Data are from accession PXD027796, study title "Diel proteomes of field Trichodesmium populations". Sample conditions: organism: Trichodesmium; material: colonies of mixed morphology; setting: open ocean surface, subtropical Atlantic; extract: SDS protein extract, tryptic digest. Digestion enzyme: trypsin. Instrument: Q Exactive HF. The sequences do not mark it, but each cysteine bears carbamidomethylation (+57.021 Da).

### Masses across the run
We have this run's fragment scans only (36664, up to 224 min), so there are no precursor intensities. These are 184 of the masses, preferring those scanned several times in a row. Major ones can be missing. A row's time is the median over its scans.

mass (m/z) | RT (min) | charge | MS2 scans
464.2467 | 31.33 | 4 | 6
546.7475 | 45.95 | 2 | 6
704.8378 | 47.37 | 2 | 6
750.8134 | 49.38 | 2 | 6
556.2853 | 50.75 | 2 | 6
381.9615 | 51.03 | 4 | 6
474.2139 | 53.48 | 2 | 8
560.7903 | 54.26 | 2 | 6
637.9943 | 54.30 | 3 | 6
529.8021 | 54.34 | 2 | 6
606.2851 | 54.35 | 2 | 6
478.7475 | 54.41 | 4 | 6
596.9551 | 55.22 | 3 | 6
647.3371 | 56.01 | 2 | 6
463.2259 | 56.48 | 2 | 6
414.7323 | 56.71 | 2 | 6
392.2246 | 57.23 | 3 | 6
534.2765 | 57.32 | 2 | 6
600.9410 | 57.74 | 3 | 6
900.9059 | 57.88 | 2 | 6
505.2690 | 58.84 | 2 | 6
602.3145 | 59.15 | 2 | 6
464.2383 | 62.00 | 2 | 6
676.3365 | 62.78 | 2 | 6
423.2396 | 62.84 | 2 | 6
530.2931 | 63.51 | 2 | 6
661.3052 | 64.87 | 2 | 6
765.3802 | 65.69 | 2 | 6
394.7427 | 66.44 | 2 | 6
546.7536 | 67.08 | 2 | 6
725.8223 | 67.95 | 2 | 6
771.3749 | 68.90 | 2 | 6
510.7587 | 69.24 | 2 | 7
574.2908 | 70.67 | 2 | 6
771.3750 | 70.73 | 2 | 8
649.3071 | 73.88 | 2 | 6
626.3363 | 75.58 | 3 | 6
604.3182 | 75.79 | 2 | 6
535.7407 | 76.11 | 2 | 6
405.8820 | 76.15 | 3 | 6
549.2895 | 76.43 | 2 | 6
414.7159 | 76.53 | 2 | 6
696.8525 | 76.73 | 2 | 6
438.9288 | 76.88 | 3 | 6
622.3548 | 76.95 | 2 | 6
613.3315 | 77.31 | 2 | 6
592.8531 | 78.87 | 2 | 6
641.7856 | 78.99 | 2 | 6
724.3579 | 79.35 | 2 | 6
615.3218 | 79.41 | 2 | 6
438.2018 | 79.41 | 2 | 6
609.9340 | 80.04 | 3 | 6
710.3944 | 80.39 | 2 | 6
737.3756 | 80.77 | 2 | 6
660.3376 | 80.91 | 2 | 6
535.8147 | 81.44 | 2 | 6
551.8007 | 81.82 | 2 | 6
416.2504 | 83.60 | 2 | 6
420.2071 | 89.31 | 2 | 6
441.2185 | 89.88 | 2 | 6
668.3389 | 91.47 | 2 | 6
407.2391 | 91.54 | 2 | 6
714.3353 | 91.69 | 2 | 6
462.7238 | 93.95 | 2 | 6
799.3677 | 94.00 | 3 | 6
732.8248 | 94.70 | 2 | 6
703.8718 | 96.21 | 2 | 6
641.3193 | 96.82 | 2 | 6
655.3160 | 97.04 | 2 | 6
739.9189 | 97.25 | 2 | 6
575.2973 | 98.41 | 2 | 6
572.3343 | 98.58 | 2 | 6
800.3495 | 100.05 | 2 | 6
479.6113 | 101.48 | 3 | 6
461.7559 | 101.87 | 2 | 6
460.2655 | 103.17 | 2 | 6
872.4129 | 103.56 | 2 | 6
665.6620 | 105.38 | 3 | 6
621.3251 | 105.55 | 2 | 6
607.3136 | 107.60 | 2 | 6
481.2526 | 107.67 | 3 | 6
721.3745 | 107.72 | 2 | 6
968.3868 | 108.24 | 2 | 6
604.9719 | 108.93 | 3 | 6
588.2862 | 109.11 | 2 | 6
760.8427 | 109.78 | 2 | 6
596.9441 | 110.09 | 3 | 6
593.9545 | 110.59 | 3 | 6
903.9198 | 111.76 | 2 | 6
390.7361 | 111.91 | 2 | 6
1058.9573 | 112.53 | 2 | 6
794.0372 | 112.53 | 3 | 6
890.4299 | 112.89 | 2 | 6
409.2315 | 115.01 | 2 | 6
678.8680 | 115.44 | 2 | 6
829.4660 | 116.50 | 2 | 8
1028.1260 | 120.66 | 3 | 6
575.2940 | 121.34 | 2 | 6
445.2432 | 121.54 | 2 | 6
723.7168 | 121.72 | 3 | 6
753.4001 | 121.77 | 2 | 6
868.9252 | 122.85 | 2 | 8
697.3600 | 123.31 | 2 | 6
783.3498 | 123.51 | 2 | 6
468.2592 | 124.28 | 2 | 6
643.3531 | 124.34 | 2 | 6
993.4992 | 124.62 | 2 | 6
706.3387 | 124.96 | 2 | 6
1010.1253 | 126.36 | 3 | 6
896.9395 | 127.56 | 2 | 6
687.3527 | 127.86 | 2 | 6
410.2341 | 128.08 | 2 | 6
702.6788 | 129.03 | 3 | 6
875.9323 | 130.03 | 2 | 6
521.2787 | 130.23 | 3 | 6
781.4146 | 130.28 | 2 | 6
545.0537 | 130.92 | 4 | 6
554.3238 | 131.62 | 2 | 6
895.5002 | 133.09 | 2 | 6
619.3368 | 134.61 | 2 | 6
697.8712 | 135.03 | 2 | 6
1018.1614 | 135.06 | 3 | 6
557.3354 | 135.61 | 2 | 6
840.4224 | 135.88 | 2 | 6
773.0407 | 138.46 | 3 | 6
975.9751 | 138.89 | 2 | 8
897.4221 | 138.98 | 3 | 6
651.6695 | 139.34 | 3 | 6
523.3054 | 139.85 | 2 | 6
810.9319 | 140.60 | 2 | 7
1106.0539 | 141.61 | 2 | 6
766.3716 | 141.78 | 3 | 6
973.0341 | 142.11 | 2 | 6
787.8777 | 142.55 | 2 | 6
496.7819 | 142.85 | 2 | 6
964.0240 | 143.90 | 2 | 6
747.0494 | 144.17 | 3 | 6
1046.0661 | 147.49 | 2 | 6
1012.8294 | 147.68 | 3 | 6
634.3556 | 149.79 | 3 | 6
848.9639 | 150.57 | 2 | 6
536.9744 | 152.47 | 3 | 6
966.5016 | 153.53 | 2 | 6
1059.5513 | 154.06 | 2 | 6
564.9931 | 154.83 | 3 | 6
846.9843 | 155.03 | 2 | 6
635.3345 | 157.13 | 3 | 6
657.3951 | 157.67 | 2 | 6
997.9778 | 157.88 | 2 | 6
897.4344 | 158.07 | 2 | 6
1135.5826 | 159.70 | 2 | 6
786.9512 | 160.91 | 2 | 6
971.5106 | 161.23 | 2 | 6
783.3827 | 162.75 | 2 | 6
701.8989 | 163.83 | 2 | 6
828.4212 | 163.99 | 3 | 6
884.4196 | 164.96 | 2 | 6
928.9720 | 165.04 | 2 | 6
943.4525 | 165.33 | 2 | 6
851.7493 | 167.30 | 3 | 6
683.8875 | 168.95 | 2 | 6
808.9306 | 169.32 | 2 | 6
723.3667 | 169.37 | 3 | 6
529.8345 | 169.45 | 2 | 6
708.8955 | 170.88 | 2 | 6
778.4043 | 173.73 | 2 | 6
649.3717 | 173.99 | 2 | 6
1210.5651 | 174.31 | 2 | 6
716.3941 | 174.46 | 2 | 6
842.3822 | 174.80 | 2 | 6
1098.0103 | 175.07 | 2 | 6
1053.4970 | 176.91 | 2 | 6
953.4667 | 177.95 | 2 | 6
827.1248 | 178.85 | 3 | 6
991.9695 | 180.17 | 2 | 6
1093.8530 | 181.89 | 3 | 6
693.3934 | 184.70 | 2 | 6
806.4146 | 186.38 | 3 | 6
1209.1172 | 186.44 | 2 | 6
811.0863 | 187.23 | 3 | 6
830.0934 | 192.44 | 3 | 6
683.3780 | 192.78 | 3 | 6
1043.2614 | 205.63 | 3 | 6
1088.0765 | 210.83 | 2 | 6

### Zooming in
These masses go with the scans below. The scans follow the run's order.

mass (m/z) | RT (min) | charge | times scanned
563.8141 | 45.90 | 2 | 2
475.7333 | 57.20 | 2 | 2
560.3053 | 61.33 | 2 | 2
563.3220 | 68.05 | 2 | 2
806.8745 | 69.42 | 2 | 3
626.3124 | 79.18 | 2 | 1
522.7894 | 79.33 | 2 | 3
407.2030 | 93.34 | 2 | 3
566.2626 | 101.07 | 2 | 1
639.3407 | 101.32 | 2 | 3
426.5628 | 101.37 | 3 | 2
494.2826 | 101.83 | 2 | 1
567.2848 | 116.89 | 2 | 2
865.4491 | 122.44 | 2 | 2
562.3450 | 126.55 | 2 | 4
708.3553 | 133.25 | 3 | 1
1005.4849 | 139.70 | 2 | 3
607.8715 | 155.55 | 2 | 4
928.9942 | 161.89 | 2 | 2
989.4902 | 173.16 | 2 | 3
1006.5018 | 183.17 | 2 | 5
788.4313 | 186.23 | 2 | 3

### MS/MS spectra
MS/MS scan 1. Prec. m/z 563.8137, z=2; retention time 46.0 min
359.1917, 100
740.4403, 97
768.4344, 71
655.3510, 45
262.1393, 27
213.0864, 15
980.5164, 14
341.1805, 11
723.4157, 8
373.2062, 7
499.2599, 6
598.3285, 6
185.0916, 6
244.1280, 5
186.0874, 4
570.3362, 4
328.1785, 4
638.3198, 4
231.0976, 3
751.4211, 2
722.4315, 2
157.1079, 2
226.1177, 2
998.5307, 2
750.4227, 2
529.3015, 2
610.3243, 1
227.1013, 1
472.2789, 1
What it could be: {"RPSSAVGIPDK": "almost certain"}
Peaks accounted for: [(262.1393, "y2"), (359.1917, "y3"), (472.2789, "y4"), (529.3015, "y5"), (499.2599, "b5"), (598.3285, "b6"), (655.3510, "b7"), (328.1785, "b7++"), (768.4344, "b8"), (980.5164, "b10"), (244.1280, "y2-H2O"), (341.1805, "y3-H2O"), (638.3198, "b7-NH3"), (750.4227, "b8-H2O"), (570.3362, "a6"), (740.4403, "a8"), (185.0916, "PS internal"), (213.0864, "PD internal")]

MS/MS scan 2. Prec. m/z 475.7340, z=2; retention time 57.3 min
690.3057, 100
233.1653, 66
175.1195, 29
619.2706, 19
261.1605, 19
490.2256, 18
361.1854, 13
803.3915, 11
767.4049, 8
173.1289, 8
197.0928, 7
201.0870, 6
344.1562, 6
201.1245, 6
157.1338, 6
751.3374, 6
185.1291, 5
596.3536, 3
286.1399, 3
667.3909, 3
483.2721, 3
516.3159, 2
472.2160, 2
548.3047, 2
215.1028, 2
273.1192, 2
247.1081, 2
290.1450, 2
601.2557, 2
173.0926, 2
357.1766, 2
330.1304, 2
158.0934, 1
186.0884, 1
What it could be: {"FLAEEADR": "almost certain"}
Peaks accounted for: [(175.1195, "y1"), (290.1450, "y2"), (361.1854, "y3"), (490.2256, "y4"), (619.2706, "y5"), (690.3057, "y6"), (803.3915, "y7"), (261.1605, "b2"), (158.0934, "y1-NH3"), (273.1192, "y2-NH3"), (344.1562, "y3-NH3"), (472.2160, "y4-H2O"), (601.2557, "y5-H2O"), (233.1653, "a2"), (157.1338, "LA-CO internal"), (173.0926, "AE-CO internal"), (185.1291, "LA internal"), (201.0870, "AE internal"), (330.1304, "AEE internal")]

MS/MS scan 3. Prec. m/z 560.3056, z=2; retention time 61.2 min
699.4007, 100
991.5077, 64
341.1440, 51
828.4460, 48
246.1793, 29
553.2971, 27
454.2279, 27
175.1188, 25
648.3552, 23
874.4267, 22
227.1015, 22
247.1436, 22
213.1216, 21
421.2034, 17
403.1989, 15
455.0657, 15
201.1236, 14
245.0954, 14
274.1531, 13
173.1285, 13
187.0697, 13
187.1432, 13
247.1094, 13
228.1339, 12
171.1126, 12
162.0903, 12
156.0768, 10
What it could be: {"KYEPENLVK": "highly likely"}
Peaks accounted for: [(246.1793, "y2"), (699.4007, "y6"), (828.4460, "y7"), (991.5077, "y8"), (421.2034, "b3"), (874.4267, "b7"), (274.1531, "b2-H2O"), (403.1989, "b3-H2O"), (227.1015, "EP internal"), (228.1339, "NL internal"), (341.1440, "PEN internal"), (454.2279, "PENL internal"), (553.2971, "PENLV internal")]

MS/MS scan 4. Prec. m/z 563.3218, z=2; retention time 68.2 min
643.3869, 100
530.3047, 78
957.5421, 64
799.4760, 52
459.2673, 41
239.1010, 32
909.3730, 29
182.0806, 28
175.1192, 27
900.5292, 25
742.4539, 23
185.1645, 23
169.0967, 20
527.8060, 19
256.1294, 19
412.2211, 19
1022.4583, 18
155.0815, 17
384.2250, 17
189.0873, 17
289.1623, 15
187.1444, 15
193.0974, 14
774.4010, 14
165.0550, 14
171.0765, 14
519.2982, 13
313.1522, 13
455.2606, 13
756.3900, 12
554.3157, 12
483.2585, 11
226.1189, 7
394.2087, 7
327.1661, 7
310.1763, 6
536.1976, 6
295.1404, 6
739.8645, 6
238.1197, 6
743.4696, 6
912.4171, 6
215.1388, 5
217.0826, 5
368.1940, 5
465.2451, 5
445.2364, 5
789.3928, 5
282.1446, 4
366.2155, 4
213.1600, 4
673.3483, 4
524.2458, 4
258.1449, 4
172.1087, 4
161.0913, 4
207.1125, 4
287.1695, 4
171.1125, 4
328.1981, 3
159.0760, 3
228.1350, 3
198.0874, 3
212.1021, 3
What it could be: {"APGTGVIAGGAVR": "almost certain"}
Peaks accounted for: [(175.1192, "y1"), (459.2673, "y5"), (530.3047, "y6"), (643.3869, "y7"), (742.4539, "y8"), (799.4760, "y9"), (900.5292, "y10"), (957.5421, "y11"), (527.8060, "y12++"), (169.0967, "b2"), (226.1189, "b3"), (327.1661, "b4"), (483.2585, "b6"), (328.1981, "y3-NH3"), (519.2982, "y12-NH3++"), (465.2451, "b6-H2O"), (455.2606, "a6"), (554.3157, "parent-H2O++"), (155.0815, "PG internal"), (159.0760, "GT internal"), (171.1125, "AV internal"), (185.1645, "VI-CO internal"), (213.1600, "VI internal"), (228.1350, "GAV internal"), (238.1197, "PGT-H2O internal"), (256.1294, "PGT internal"), (258.1449, "TGV internal"), (313.1522, "PGTG internal"), (412.2211, "PGTGV internal")]

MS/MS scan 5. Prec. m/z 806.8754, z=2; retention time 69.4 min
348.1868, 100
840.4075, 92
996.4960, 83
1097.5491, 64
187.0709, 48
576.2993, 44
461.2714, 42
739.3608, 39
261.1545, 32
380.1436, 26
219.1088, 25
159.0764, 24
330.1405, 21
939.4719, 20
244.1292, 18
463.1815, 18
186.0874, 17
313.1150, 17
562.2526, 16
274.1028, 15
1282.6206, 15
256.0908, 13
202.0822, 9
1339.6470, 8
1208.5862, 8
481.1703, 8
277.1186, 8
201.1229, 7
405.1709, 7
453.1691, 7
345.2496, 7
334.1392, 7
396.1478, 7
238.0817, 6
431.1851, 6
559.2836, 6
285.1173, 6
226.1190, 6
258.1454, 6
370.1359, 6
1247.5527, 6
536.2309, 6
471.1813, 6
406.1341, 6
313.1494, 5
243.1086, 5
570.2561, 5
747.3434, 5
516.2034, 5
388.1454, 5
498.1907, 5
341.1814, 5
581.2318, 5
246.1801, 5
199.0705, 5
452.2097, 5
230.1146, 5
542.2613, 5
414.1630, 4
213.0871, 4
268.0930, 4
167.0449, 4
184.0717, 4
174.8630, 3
What it could be: {"GESGGQTGVTYDISNK": "almost certain"}
Peaks accounted for: [(261.1545, "y2"), (348.1868, "y3"), (461.2714, "y4"), (576.2993, "y5"), (739.3608, "y6"), (840.4075, "y7"), (939.4719, "y8"), (996.4960, "y9"), (1097.5491, "y10"), (1282.6206, "y12"), (1339.6470, "y13"), (187.0709, "b2"), (274.1028, "b3"), (388.1454, "b5"), (516.2034, "b6"), (244.1292, "y2-NH3"), (1208.5862, "y11-NH3"), (256.0908, "b3-H2O"), (313.1150, "b4-H2O"), (370.1359, "b5-H2O"), (498.1907, "b6-H2O"), (1247.5527, "b13-H2O"), (159.0764, "a2"), (184.0717, "SN-H2O internal"), (186.0874, "GQ internal"), (201.1229, "VT internal"), (202.0822, "SN internal"), (230.1146, "QT internal"), (243.1086, "GGQ internal"), (258.1454, "TGV internal"), (330.1405, "SGGQ internal"), (380.1436, "TYD internal")]

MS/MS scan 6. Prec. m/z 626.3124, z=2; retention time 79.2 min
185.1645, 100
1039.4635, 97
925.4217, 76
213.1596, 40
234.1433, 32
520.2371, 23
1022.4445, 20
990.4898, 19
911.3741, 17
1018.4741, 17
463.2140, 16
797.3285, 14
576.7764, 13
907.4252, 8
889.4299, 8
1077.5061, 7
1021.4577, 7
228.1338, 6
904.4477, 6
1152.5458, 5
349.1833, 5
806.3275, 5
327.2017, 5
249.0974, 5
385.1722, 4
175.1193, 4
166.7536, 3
What it could be: {"VINPENLSESK and a sodium ion in place of a proton (+21.982 Da), position not fixed by the fragments": "highly likely"}
Peaks accounted for: [(234.1433, "y2"), (385.1722, "y3"), (925.4217, "y8"), (463.2140, "y8++"), (1039.4635, "y9"), (520.2371, "y9++"), (1152.5458, "y10"), (576.7764, "y10++"), (213.1596, "b2"), (327.2017, "b3"), (1018.4741, "b9"), (1021.4577, "y9-H2O"), (1022.4445, "y9-NH3"), (185.1645, "a2"), (990.4898, "a9"), (228.1338, "IN internal")]

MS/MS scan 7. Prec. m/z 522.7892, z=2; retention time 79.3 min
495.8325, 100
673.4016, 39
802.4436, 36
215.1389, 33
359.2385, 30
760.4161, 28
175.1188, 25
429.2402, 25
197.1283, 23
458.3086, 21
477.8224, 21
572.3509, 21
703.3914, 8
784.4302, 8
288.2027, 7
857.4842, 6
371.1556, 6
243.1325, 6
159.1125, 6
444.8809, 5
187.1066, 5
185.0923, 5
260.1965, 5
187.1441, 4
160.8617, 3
What it could be: {"ELETNVALR": "almost certain"}
Peaks accounted for: [(175.1188, "y1"), (288.2027, "y2"), (359.2385, "y3"), (458.3086, "y4"), (572.3509, "y5"), (673.4016, "y6"), (802.4436, "y7"), (243.1325, "b2"), (784.4302, "y7-H2O"), (215.1389, "a2")]

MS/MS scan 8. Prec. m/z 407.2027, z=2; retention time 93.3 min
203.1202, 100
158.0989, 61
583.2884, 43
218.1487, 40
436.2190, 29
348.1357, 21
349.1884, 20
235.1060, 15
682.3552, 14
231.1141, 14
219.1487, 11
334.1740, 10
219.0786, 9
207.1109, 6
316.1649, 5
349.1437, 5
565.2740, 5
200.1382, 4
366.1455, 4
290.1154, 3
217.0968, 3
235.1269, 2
What it could be: {"MVFSMAK": "almost certain"}
Peaks accounted for: [(218.1487, "y2"), (349.1884, "y3"), (436.2190, "y4"), (583.2884, "y5"), (682.3552, "y6"), (231.1141, "b2"), (200.1382, "y2-H2O"), (565.2740, "y5-H2O"), (203.1202, "a2"), (207.1109, "FS-CO internal"), (217.0968, "FS-H2O internal"), (219.0786, "SM internal"), (235.1060, "FS internal"), (290.1154, "SMA internal"), (316.1649, "VFS-H2O internal"), (334.1740, "VFS internal"), (348.1357, "FSM-H2O internal"), (366.1455, "FSM internal")]

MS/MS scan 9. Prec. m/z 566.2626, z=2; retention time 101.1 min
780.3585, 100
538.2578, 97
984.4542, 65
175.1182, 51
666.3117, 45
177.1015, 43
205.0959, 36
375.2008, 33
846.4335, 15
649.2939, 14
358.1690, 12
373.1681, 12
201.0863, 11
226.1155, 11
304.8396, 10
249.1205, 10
What it could be: {"FGFNQYAER": "almost certain"}
Peaks accounted for: [(175.1182, "y1"), (375.2008, "y3"), (538.2578, "y4"), (666.3117, "y5"), (780.3585, "y6"), (984.4542, "y8"), (205.0959, "b2"), (358.1690, "y3-NH3"), (649.2939, "y5-NH3"), (177.1015, "a2"), (201.0863, "AE internal")]

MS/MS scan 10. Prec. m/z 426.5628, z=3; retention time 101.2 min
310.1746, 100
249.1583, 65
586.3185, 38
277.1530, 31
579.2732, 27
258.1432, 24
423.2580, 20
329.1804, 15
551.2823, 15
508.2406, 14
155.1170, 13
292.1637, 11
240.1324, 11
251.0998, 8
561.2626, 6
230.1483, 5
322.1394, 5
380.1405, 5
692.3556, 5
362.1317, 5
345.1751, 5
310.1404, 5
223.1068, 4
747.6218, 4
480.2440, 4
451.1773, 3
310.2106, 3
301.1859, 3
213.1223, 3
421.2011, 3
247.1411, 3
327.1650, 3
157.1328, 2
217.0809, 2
What it could be: {"KESYAIYIYK": "almost certain"}
Peaks accounted for: [(310.1746, "y2"), (423.2580, "y3"), (586.3185, "y4"), (258.1432, "b2"), (345.1751, "b3"), (508.2406, "b4"), (579.2732, "b5"), (692.3556, "b6"), (292.1637, "y2-H2O"), (240.1324, "b2-H2O"), (327.1650, "b3-H2O"), (561.2626, "b5-H2O"), (230.1483, "a2"), (480.2440, "a4"), (551.2823, "a5"), (217.0809, "ES internal"), (223.1068, "SY-CO internal"), (249.1583, "IY-CO internal"), (251.0998, "SY internal"), (277.1530, "IY internal"), (322.1394, "SYA internal"), (362.1317, "ESY-H2O internal"), (380.1405, "ESY internal"), (451.1773, "ESYA internal")]

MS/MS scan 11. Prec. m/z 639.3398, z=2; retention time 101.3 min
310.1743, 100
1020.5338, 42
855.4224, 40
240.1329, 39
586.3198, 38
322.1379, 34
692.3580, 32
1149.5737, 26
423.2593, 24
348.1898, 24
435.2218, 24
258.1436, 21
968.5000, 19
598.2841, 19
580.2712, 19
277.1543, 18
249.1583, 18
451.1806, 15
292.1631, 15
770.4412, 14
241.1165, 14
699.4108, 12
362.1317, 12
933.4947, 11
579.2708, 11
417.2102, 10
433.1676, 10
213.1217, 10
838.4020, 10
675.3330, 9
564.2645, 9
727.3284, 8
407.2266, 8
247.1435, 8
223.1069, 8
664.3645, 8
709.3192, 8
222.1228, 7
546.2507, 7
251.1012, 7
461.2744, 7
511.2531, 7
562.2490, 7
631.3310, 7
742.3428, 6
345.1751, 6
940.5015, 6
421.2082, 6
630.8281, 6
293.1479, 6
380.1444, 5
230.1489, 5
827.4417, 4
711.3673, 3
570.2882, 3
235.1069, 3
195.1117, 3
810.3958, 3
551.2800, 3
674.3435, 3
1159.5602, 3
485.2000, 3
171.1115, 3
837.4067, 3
The same neutral mass as scan 10, in a different charge state and at about the same time. The peaks in common include scan 10's b2, b3, b5, b6, y2, y3 and y4.
What it could be: {"KESYAIYIYK": "almost certain"}
Peaks accounted for: [(310.1743, "y2"), (423.2593, "y3"), (586.3198, "y4"), (699.4108, "y5"), (770.4412, "y6"), (933.4947, "y7"), (1020.5338, "y8"), (1149.5737, "y9"), (258.1436, "b2"), (345.1751, "b3"), (579.2708, "b5"), (692.3580, "b6"), (855.4224, "b7"), (968.5000, "b8"), (292.1631, "y2-H2O"), (293.1479, "y2-NH3"), (240.1329, "b2-H2O"), (241.1165, "b2-NH3"), (562.2490, "b5-NH3"), (674.3435, "b6-H2O"), (675.3330, "b6-NH3"), (837.4067, "b7-H2O"), (838.4020, "b7-NH3"), (230.1489, "a2"), (551.2800, "a5"), (664.3645, "a6"), (630.8281, "parent-NH3++"), (223.1069, "SY-CO internal"), (235.1069, "YA internal"), (249.1583, "IY-CO internal"), (251.1012, "SY internal"), (277.1543, "IY internal"), (322.1379, "SYA internal"), (348.1898, "YAI internal"), (362.1317, "ESY-H2O internal"), (380.1444, "ESY internal"), (435.2218, "SYAI internal"), (451.1806, "ESYA internal"), (461.2744, "AIYI internal"), (511.2531, "YAIY internal"), (631.3310, "parent-NH3++ M+1")]

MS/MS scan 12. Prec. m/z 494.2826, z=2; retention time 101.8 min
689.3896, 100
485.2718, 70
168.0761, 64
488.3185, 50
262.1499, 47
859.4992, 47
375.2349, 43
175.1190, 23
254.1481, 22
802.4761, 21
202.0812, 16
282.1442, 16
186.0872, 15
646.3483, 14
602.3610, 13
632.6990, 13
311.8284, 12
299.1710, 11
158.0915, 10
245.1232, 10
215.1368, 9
What it could be: {"QGISNILSR": "almost certain"}
Peaks accounted for: [(175.1190, "y1"), (262.1499, "y2"), (375.2349, "y3"), (488.3185, "y4"), (602.3610, "y5"), (689.3896, "y6"), (802.4761, "y7"), (859.4992, "y8"), (186.0872, "b2"), (299.1710, "b3"), (245.1232, "y2-NH3"), (168.0761, "b2-H2O"), (282.1442, "b3-NH3"), (158.0915, "a2"), (485.2718, "parent-H2O++"), (202.0812, "SN internal")]

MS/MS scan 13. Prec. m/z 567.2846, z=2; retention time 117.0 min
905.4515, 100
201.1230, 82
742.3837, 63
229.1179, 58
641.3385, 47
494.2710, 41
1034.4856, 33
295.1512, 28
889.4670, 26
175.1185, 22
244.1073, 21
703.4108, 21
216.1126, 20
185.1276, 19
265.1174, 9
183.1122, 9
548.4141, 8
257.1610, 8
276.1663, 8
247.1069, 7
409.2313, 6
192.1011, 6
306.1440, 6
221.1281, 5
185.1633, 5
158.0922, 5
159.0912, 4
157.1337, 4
What it could be: {"VEYTFGYVR": "almost certain"}
Peaks accounted for: [(175.1185, "y1"), (494.2710, "y4"), (641.3385, "y5"), (742.3837, "y6"), (905.4515, "y7"), (1034.4856, "y8"), (229.1179, "b2"), (158.0922, "y1-NH3"), (257.1610, "y2-NH3"), (201.1230, "a2"), (247.1069, "YT-H2O internal"), (265.1174, "YT internal"), (306.1440, "TFG internal")]

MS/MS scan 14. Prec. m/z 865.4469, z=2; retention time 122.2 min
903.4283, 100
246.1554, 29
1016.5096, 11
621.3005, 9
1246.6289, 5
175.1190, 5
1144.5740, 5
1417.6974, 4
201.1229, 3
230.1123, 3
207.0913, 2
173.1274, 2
What it could be: {"VTIGNTQIPANPYDAR": "highly likely"}
Peaks accounted for: [(175.1190, "y1"), (246.1554, "y2"), (621.3005, "y5"), (903.4283, "y8"), (1016.5096, "y9"), (1144.5740, "y10"), (201.1229, "b2"), (173.1274, "a2"), (230.1123, "TQ internal")]

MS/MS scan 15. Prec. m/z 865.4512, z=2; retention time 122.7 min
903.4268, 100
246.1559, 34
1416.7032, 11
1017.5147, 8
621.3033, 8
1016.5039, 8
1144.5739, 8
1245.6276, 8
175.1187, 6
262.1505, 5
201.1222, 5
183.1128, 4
The same precursor as scan 14. The peaks in common include that scan's b2, y1, y2, y5, y8, y9 and y10.
What it could be: {"VTIGNTQIPANPYDAR": "highly likely"}
Peaks accounted for: [(175.1187, "y1"), (246.1559, "y2"), (621.3033, "y5"), (903.4268, "y8"), (1016.5039, "y9"), (1144.5739, "y10"), (1245.6276, "y11"), (1416.7032, "y13"), (201.1222, "b2"), (183.1128, "b2-H2O"), (1017.5147, "y9 M+1")]

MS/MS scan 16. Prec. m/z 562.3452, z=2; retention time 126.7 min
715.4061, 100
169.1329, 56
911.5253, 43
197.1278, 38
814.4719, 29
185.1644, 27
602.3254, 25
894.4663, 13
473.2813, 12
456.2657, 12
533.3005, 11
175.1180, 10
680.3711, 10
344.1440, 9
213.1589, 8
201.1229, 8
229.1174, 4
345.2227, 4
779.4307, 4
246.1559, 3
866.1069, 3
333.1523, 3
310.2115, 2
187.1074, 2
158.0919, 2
What it could be: {"LVPVLEQVAR": "almost certain"}
Peaks accounted for: [(175.1180, "y1"), (246.1559, "y2"), (345.2227, "y3"), (473.2813, "y4"), (602.3254, "y5"), (715.4061, "y6"), (814.4719, "y7"), (911.5253, "y8"), (456.2657, "y8++"), (213.1589, "b2"), (310.2115, "b3"), (158.0919, "y1-NH3"), (185.1644, "a2"), (169.1329, "VP-CO internal"), (197.1278, "VP internal")]

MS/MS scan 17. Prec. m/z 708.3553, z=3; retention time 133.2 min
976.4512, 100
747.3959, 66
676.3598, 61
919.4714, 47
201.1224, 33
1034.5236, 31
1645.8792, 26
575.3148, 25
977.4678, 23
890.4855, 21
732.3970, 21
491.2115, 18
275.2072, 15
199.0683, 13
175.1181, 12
What it could be: {"KIFDDLEDIDTAATEGNKK": "highly likely"}
Peaks accounted for: [(275.2072, "y2"), (575.3148, "y5"), (676.3598, "y6"), (747.3959, "y7"), (919.4714, "y9"), (1034.5236, "y10"), (732.3970, "b6"), (976.4512, "b8"), (491.2115, "IFDD internal")]

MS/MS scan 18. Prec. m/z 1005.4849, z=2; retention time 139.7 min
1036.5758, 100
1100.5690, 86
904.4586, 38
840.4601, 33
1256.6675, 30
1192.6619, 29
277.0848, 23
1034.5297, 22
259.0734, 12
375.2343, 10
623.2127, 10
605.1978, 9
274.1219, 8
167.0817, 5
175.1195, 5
What it could be: {"EM(ox)YNSLGVPVP(ox)GMVESIR": "less likely", "EM(ox)YNSLGVPVPGM(ox)VESIR": "less likely"}
Peaks accounted for under the best match: [(175.1195, "y1"), (375.2343, "y3"), (904.4586, "y8"), (1100.5690, "y10"), (1256.6675, "y12"), (277.0848, "b2"), (259.0734, "b2-H2O"), (623.2127, "b5-H2O")]

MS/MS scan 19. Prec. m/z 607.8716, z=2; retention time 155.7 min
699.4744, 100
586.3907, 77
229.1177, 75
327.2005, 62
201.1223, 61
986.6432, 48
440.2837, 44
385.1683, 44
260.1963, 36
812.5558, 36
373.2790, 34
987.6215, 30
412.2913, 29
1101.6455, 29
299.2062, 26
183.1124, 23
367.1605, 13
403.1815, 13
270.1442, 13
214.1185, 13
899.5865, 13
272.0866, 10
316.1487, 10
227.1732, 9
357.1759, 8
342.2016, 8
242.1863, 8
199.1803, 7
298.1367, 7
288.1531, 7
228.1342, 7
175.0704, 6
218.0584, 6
What it could be: {"IDSSLLGGVIIK": "almost certain"}
Peaks accounted for: [(260.1963, "y2"), (373.2790, "y3"), (586.3907, "y6"), (699.4744, "y7"), (812.5558, "y8"), (899.5865, "y9"), (1101.6455, "y11"), (229.1177, "b2"), (316.1487, "b3"), (403.1815, "b4"), (242.1863, "y2-H2O"), (298.1367, "b3-H2O"), (385.1683, "b4-H2O"), (201.1223, "a2"), (288.1531, "a3"), (175.0704, "SS internal"), (199.1803, "LL-CO internal"), (214.1185, "GGV internal"), (227.1732, "LL internal"), (228.1342, "LGG internal"), (327.2005, "LGGV internal")]

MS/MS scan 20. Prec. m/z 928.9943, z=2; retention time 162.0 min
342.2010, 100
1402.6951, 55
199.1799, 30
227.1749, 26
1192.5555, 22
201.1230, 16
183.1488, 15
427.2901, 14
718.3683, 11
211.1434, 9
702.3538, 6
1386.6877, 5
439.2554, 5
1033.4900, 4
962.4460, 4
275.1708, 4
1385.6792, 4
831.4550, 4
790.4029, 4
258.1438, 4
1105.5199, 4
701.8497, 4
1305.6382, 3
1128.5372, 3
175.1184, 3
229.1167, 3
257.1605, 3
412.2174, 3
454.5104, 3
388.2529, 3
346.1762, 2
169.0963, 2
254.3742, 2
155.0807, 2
What it could be: {"LIDIPISNCINSEIQK": "almost certain"}
Peaks accounted for: [(275.1708, "y2"), (388.2529, "y3"), (718.3683, "y6"), (831.4550, "y7"), (1105.5199, "y9"), (1192.5555, "y10"), (1305.6382, "y11"), (1402.6951, "y12"), (701.8497, "y12++"), (227.1749, "b2"), (342.2010, "b3"), (257.1605, "y2-H2O"), (258.1438, "y2-NH3"), (1385.6792, "y12-NH3"), (199.1799, "a2"), (183.1488, "IP-CO internal"), (201.1230, "IS internal"), (211.1434, "IP internal"), (229.1167, "ID internal"), (412.2174, "PISN internal"), (439.2554, "IDIP internal"), (1386.6877, "y12-NH3 M+1")]

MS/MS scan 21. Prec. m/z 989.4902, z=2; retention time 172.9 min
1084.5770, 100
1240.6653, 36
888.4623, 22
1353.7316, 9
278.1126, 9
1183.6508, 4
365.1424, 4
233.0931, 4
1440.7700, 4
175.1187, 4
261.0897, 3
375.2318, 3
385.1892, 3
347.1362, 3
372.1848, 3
What it could be: {"EMYNSLGVPVPGMVESIR": "almost certain"}
Peaks accounted for: [(175.1187, "y1"), (375.2318, "y3"), (888.4623, "y8"), (1084.5770, "y10"), (1183.6508, "y11"), (1240.6653, "y12"), (1353.7316, "y13"), (1440.7700, "y14"), (261.0897, "b2"), (233.0931, "a2"), (278.1126, "YN internal"), (347.1362, "YNS-H2O internal"), (365.1424, "YNS internal"), (372.1848, "NSLG internal"), (385.1892, "VPGM internal")]

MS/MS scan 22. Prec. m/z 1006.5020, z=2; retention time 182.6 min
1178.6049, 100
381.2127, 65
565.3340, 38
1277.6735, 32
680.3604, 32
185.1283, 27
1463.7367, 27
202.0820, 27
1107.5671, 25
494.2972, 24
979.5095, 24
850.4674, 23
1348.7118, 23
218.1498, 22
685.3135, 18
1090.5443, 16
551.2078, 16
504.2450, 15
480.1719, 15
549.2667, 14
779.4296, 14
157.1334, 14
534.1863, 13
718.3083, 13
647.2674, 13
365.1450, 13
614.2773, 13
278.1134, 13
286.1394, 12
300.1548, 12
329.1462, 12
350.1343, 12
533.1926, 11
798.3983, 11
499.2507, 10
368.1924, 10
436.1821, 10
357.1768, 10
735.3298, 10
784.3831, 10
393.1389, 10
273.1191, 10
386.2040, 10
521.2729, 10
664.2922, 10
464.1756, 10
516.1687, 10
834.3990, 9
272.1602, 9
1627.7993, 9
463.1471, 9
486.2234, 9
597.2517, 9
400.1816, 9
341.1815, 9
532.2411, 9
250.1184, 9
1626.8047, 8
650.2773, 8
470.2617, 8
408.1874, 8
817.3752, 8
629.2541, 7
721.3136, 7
What it could be: {"LASNYDAVAQEAVDAIYAK": "almost certain"}
Peaks accounted for: [(218.1498, "y2"), (381.2127, "y3"), (494.2972, "y4"), (565.3340, "y5"), (680.3604, "y6"), (779.4296, "y7"), (850.4674, "y8"), (979.5095, "y9"), (1107.5671, "y10"), (1178.6049, "y11"), (1277.6735, "y12"), (1348.7118, "y13"), (1463.7367, "y14"), (1626.8047, "y15"), (185.1283, "b2"), (272.1602, "b3"), (386.2040, "b4"), (549.2667, "b5"), (664.2922, "b6"), (735.3298, "b7"), (834.3990, "b8"), (1090.5443, "y10-NH3"), (368.1924, "b4-H2O"), (532.2411, "b5-NH3"), (647.2674, "b6-NH3"), (718.3083, "b7-NH3"), (817.3752, "b8-NH3"), (157.1334, "a2"), (521.2729, "a5"), (202.0820, "SN internal"), (250.1184, "NY-CO internal"), (273.1191, "ASN internal"), (278.1134, "NY internal"), (286.1394, "DAV internal"), (300.1548, "EAV internal"), (329.1462, "AQE internal"), (350.1343, "YDA internal"), (357.1768, "DAVA internal"), (365.1450, "SNY internal"), (393.1389, "NYD internal"), (400.1816, "AQEA internal"), (436.1821, "ASNY internal"), (464.1756, "NYDA internal"), (480.1719, "SNYD internal"), (1627.7993, "y15 M+1")]

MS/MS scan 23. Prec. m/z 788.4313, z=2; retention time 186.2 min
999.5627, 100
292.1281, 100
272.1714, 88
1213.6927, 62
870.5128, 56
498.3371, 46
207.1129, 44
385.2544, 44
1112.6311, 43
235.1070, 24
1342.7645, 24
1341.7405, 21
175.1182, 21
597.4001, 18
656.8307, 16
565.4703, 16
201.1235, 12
What it could be: {"AYGATLESWVIIPR": "almost certain"}
Peaks accounted for: [(175.1182, "y1"), (272.1714, "y2"), (385.2544, "y3"), (498.3371, "y4"), (597.4001, "y5"), (870.5128, "y7"), (999.5627, "y8"), (1112.6311, "y9"), (1213.6927, "y10"), (1341.7405, "y12"), (235.1070, "b2"), (292.1281, "b3"), (207.1129, "a2")]

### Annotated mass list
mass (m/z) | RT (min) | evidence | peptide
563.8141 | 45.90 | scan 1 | RPSSAVGIPDK
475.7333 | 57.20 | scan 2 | FLAEEADR
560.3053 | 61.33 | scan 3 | KYEPENLVK
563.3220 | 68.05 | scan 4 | APGTGVIAGGAVR
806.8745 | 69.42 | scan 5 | GESGGQTGVTYDISNK
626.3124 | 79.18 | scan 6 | VINPENLSESK plus a sodium ion in place of a proton (+21.982 Da), site not determined
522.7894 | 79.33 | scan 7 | ELETNVALR
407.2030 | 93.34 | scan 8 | MVFSMAK
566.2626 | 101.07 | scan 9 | FGFNQYAER
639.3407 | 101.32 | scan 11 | KESYAIYIYK
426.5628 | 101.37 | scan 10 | KESYAIYIYK
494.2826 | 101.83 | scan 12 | QGISNILSR
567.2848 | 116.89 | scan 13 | VEYTFGYVR
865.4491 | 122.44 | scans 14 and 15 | VTIGNTQIPANPYDAR
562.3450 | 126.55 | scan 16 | LVPVLEQVAR
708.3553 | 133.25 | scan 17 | KIFDDLEDIDTAATEGNKK
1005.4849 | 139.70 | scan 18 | EM(ox)YNSLGVPVP(ox)GMVESIR (only a guess)
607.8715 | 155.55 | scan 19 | IDSSLLGGVIIK
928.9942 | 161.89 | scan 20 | LIDIPISNCINSEIQK
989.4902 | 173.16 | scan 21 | EMYNSLGVPVPGMVESIR
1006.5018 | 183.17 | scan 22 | LASNYDAVAQEAVDAIYAK
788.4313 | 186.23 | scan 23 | AYGATLESWVIIPR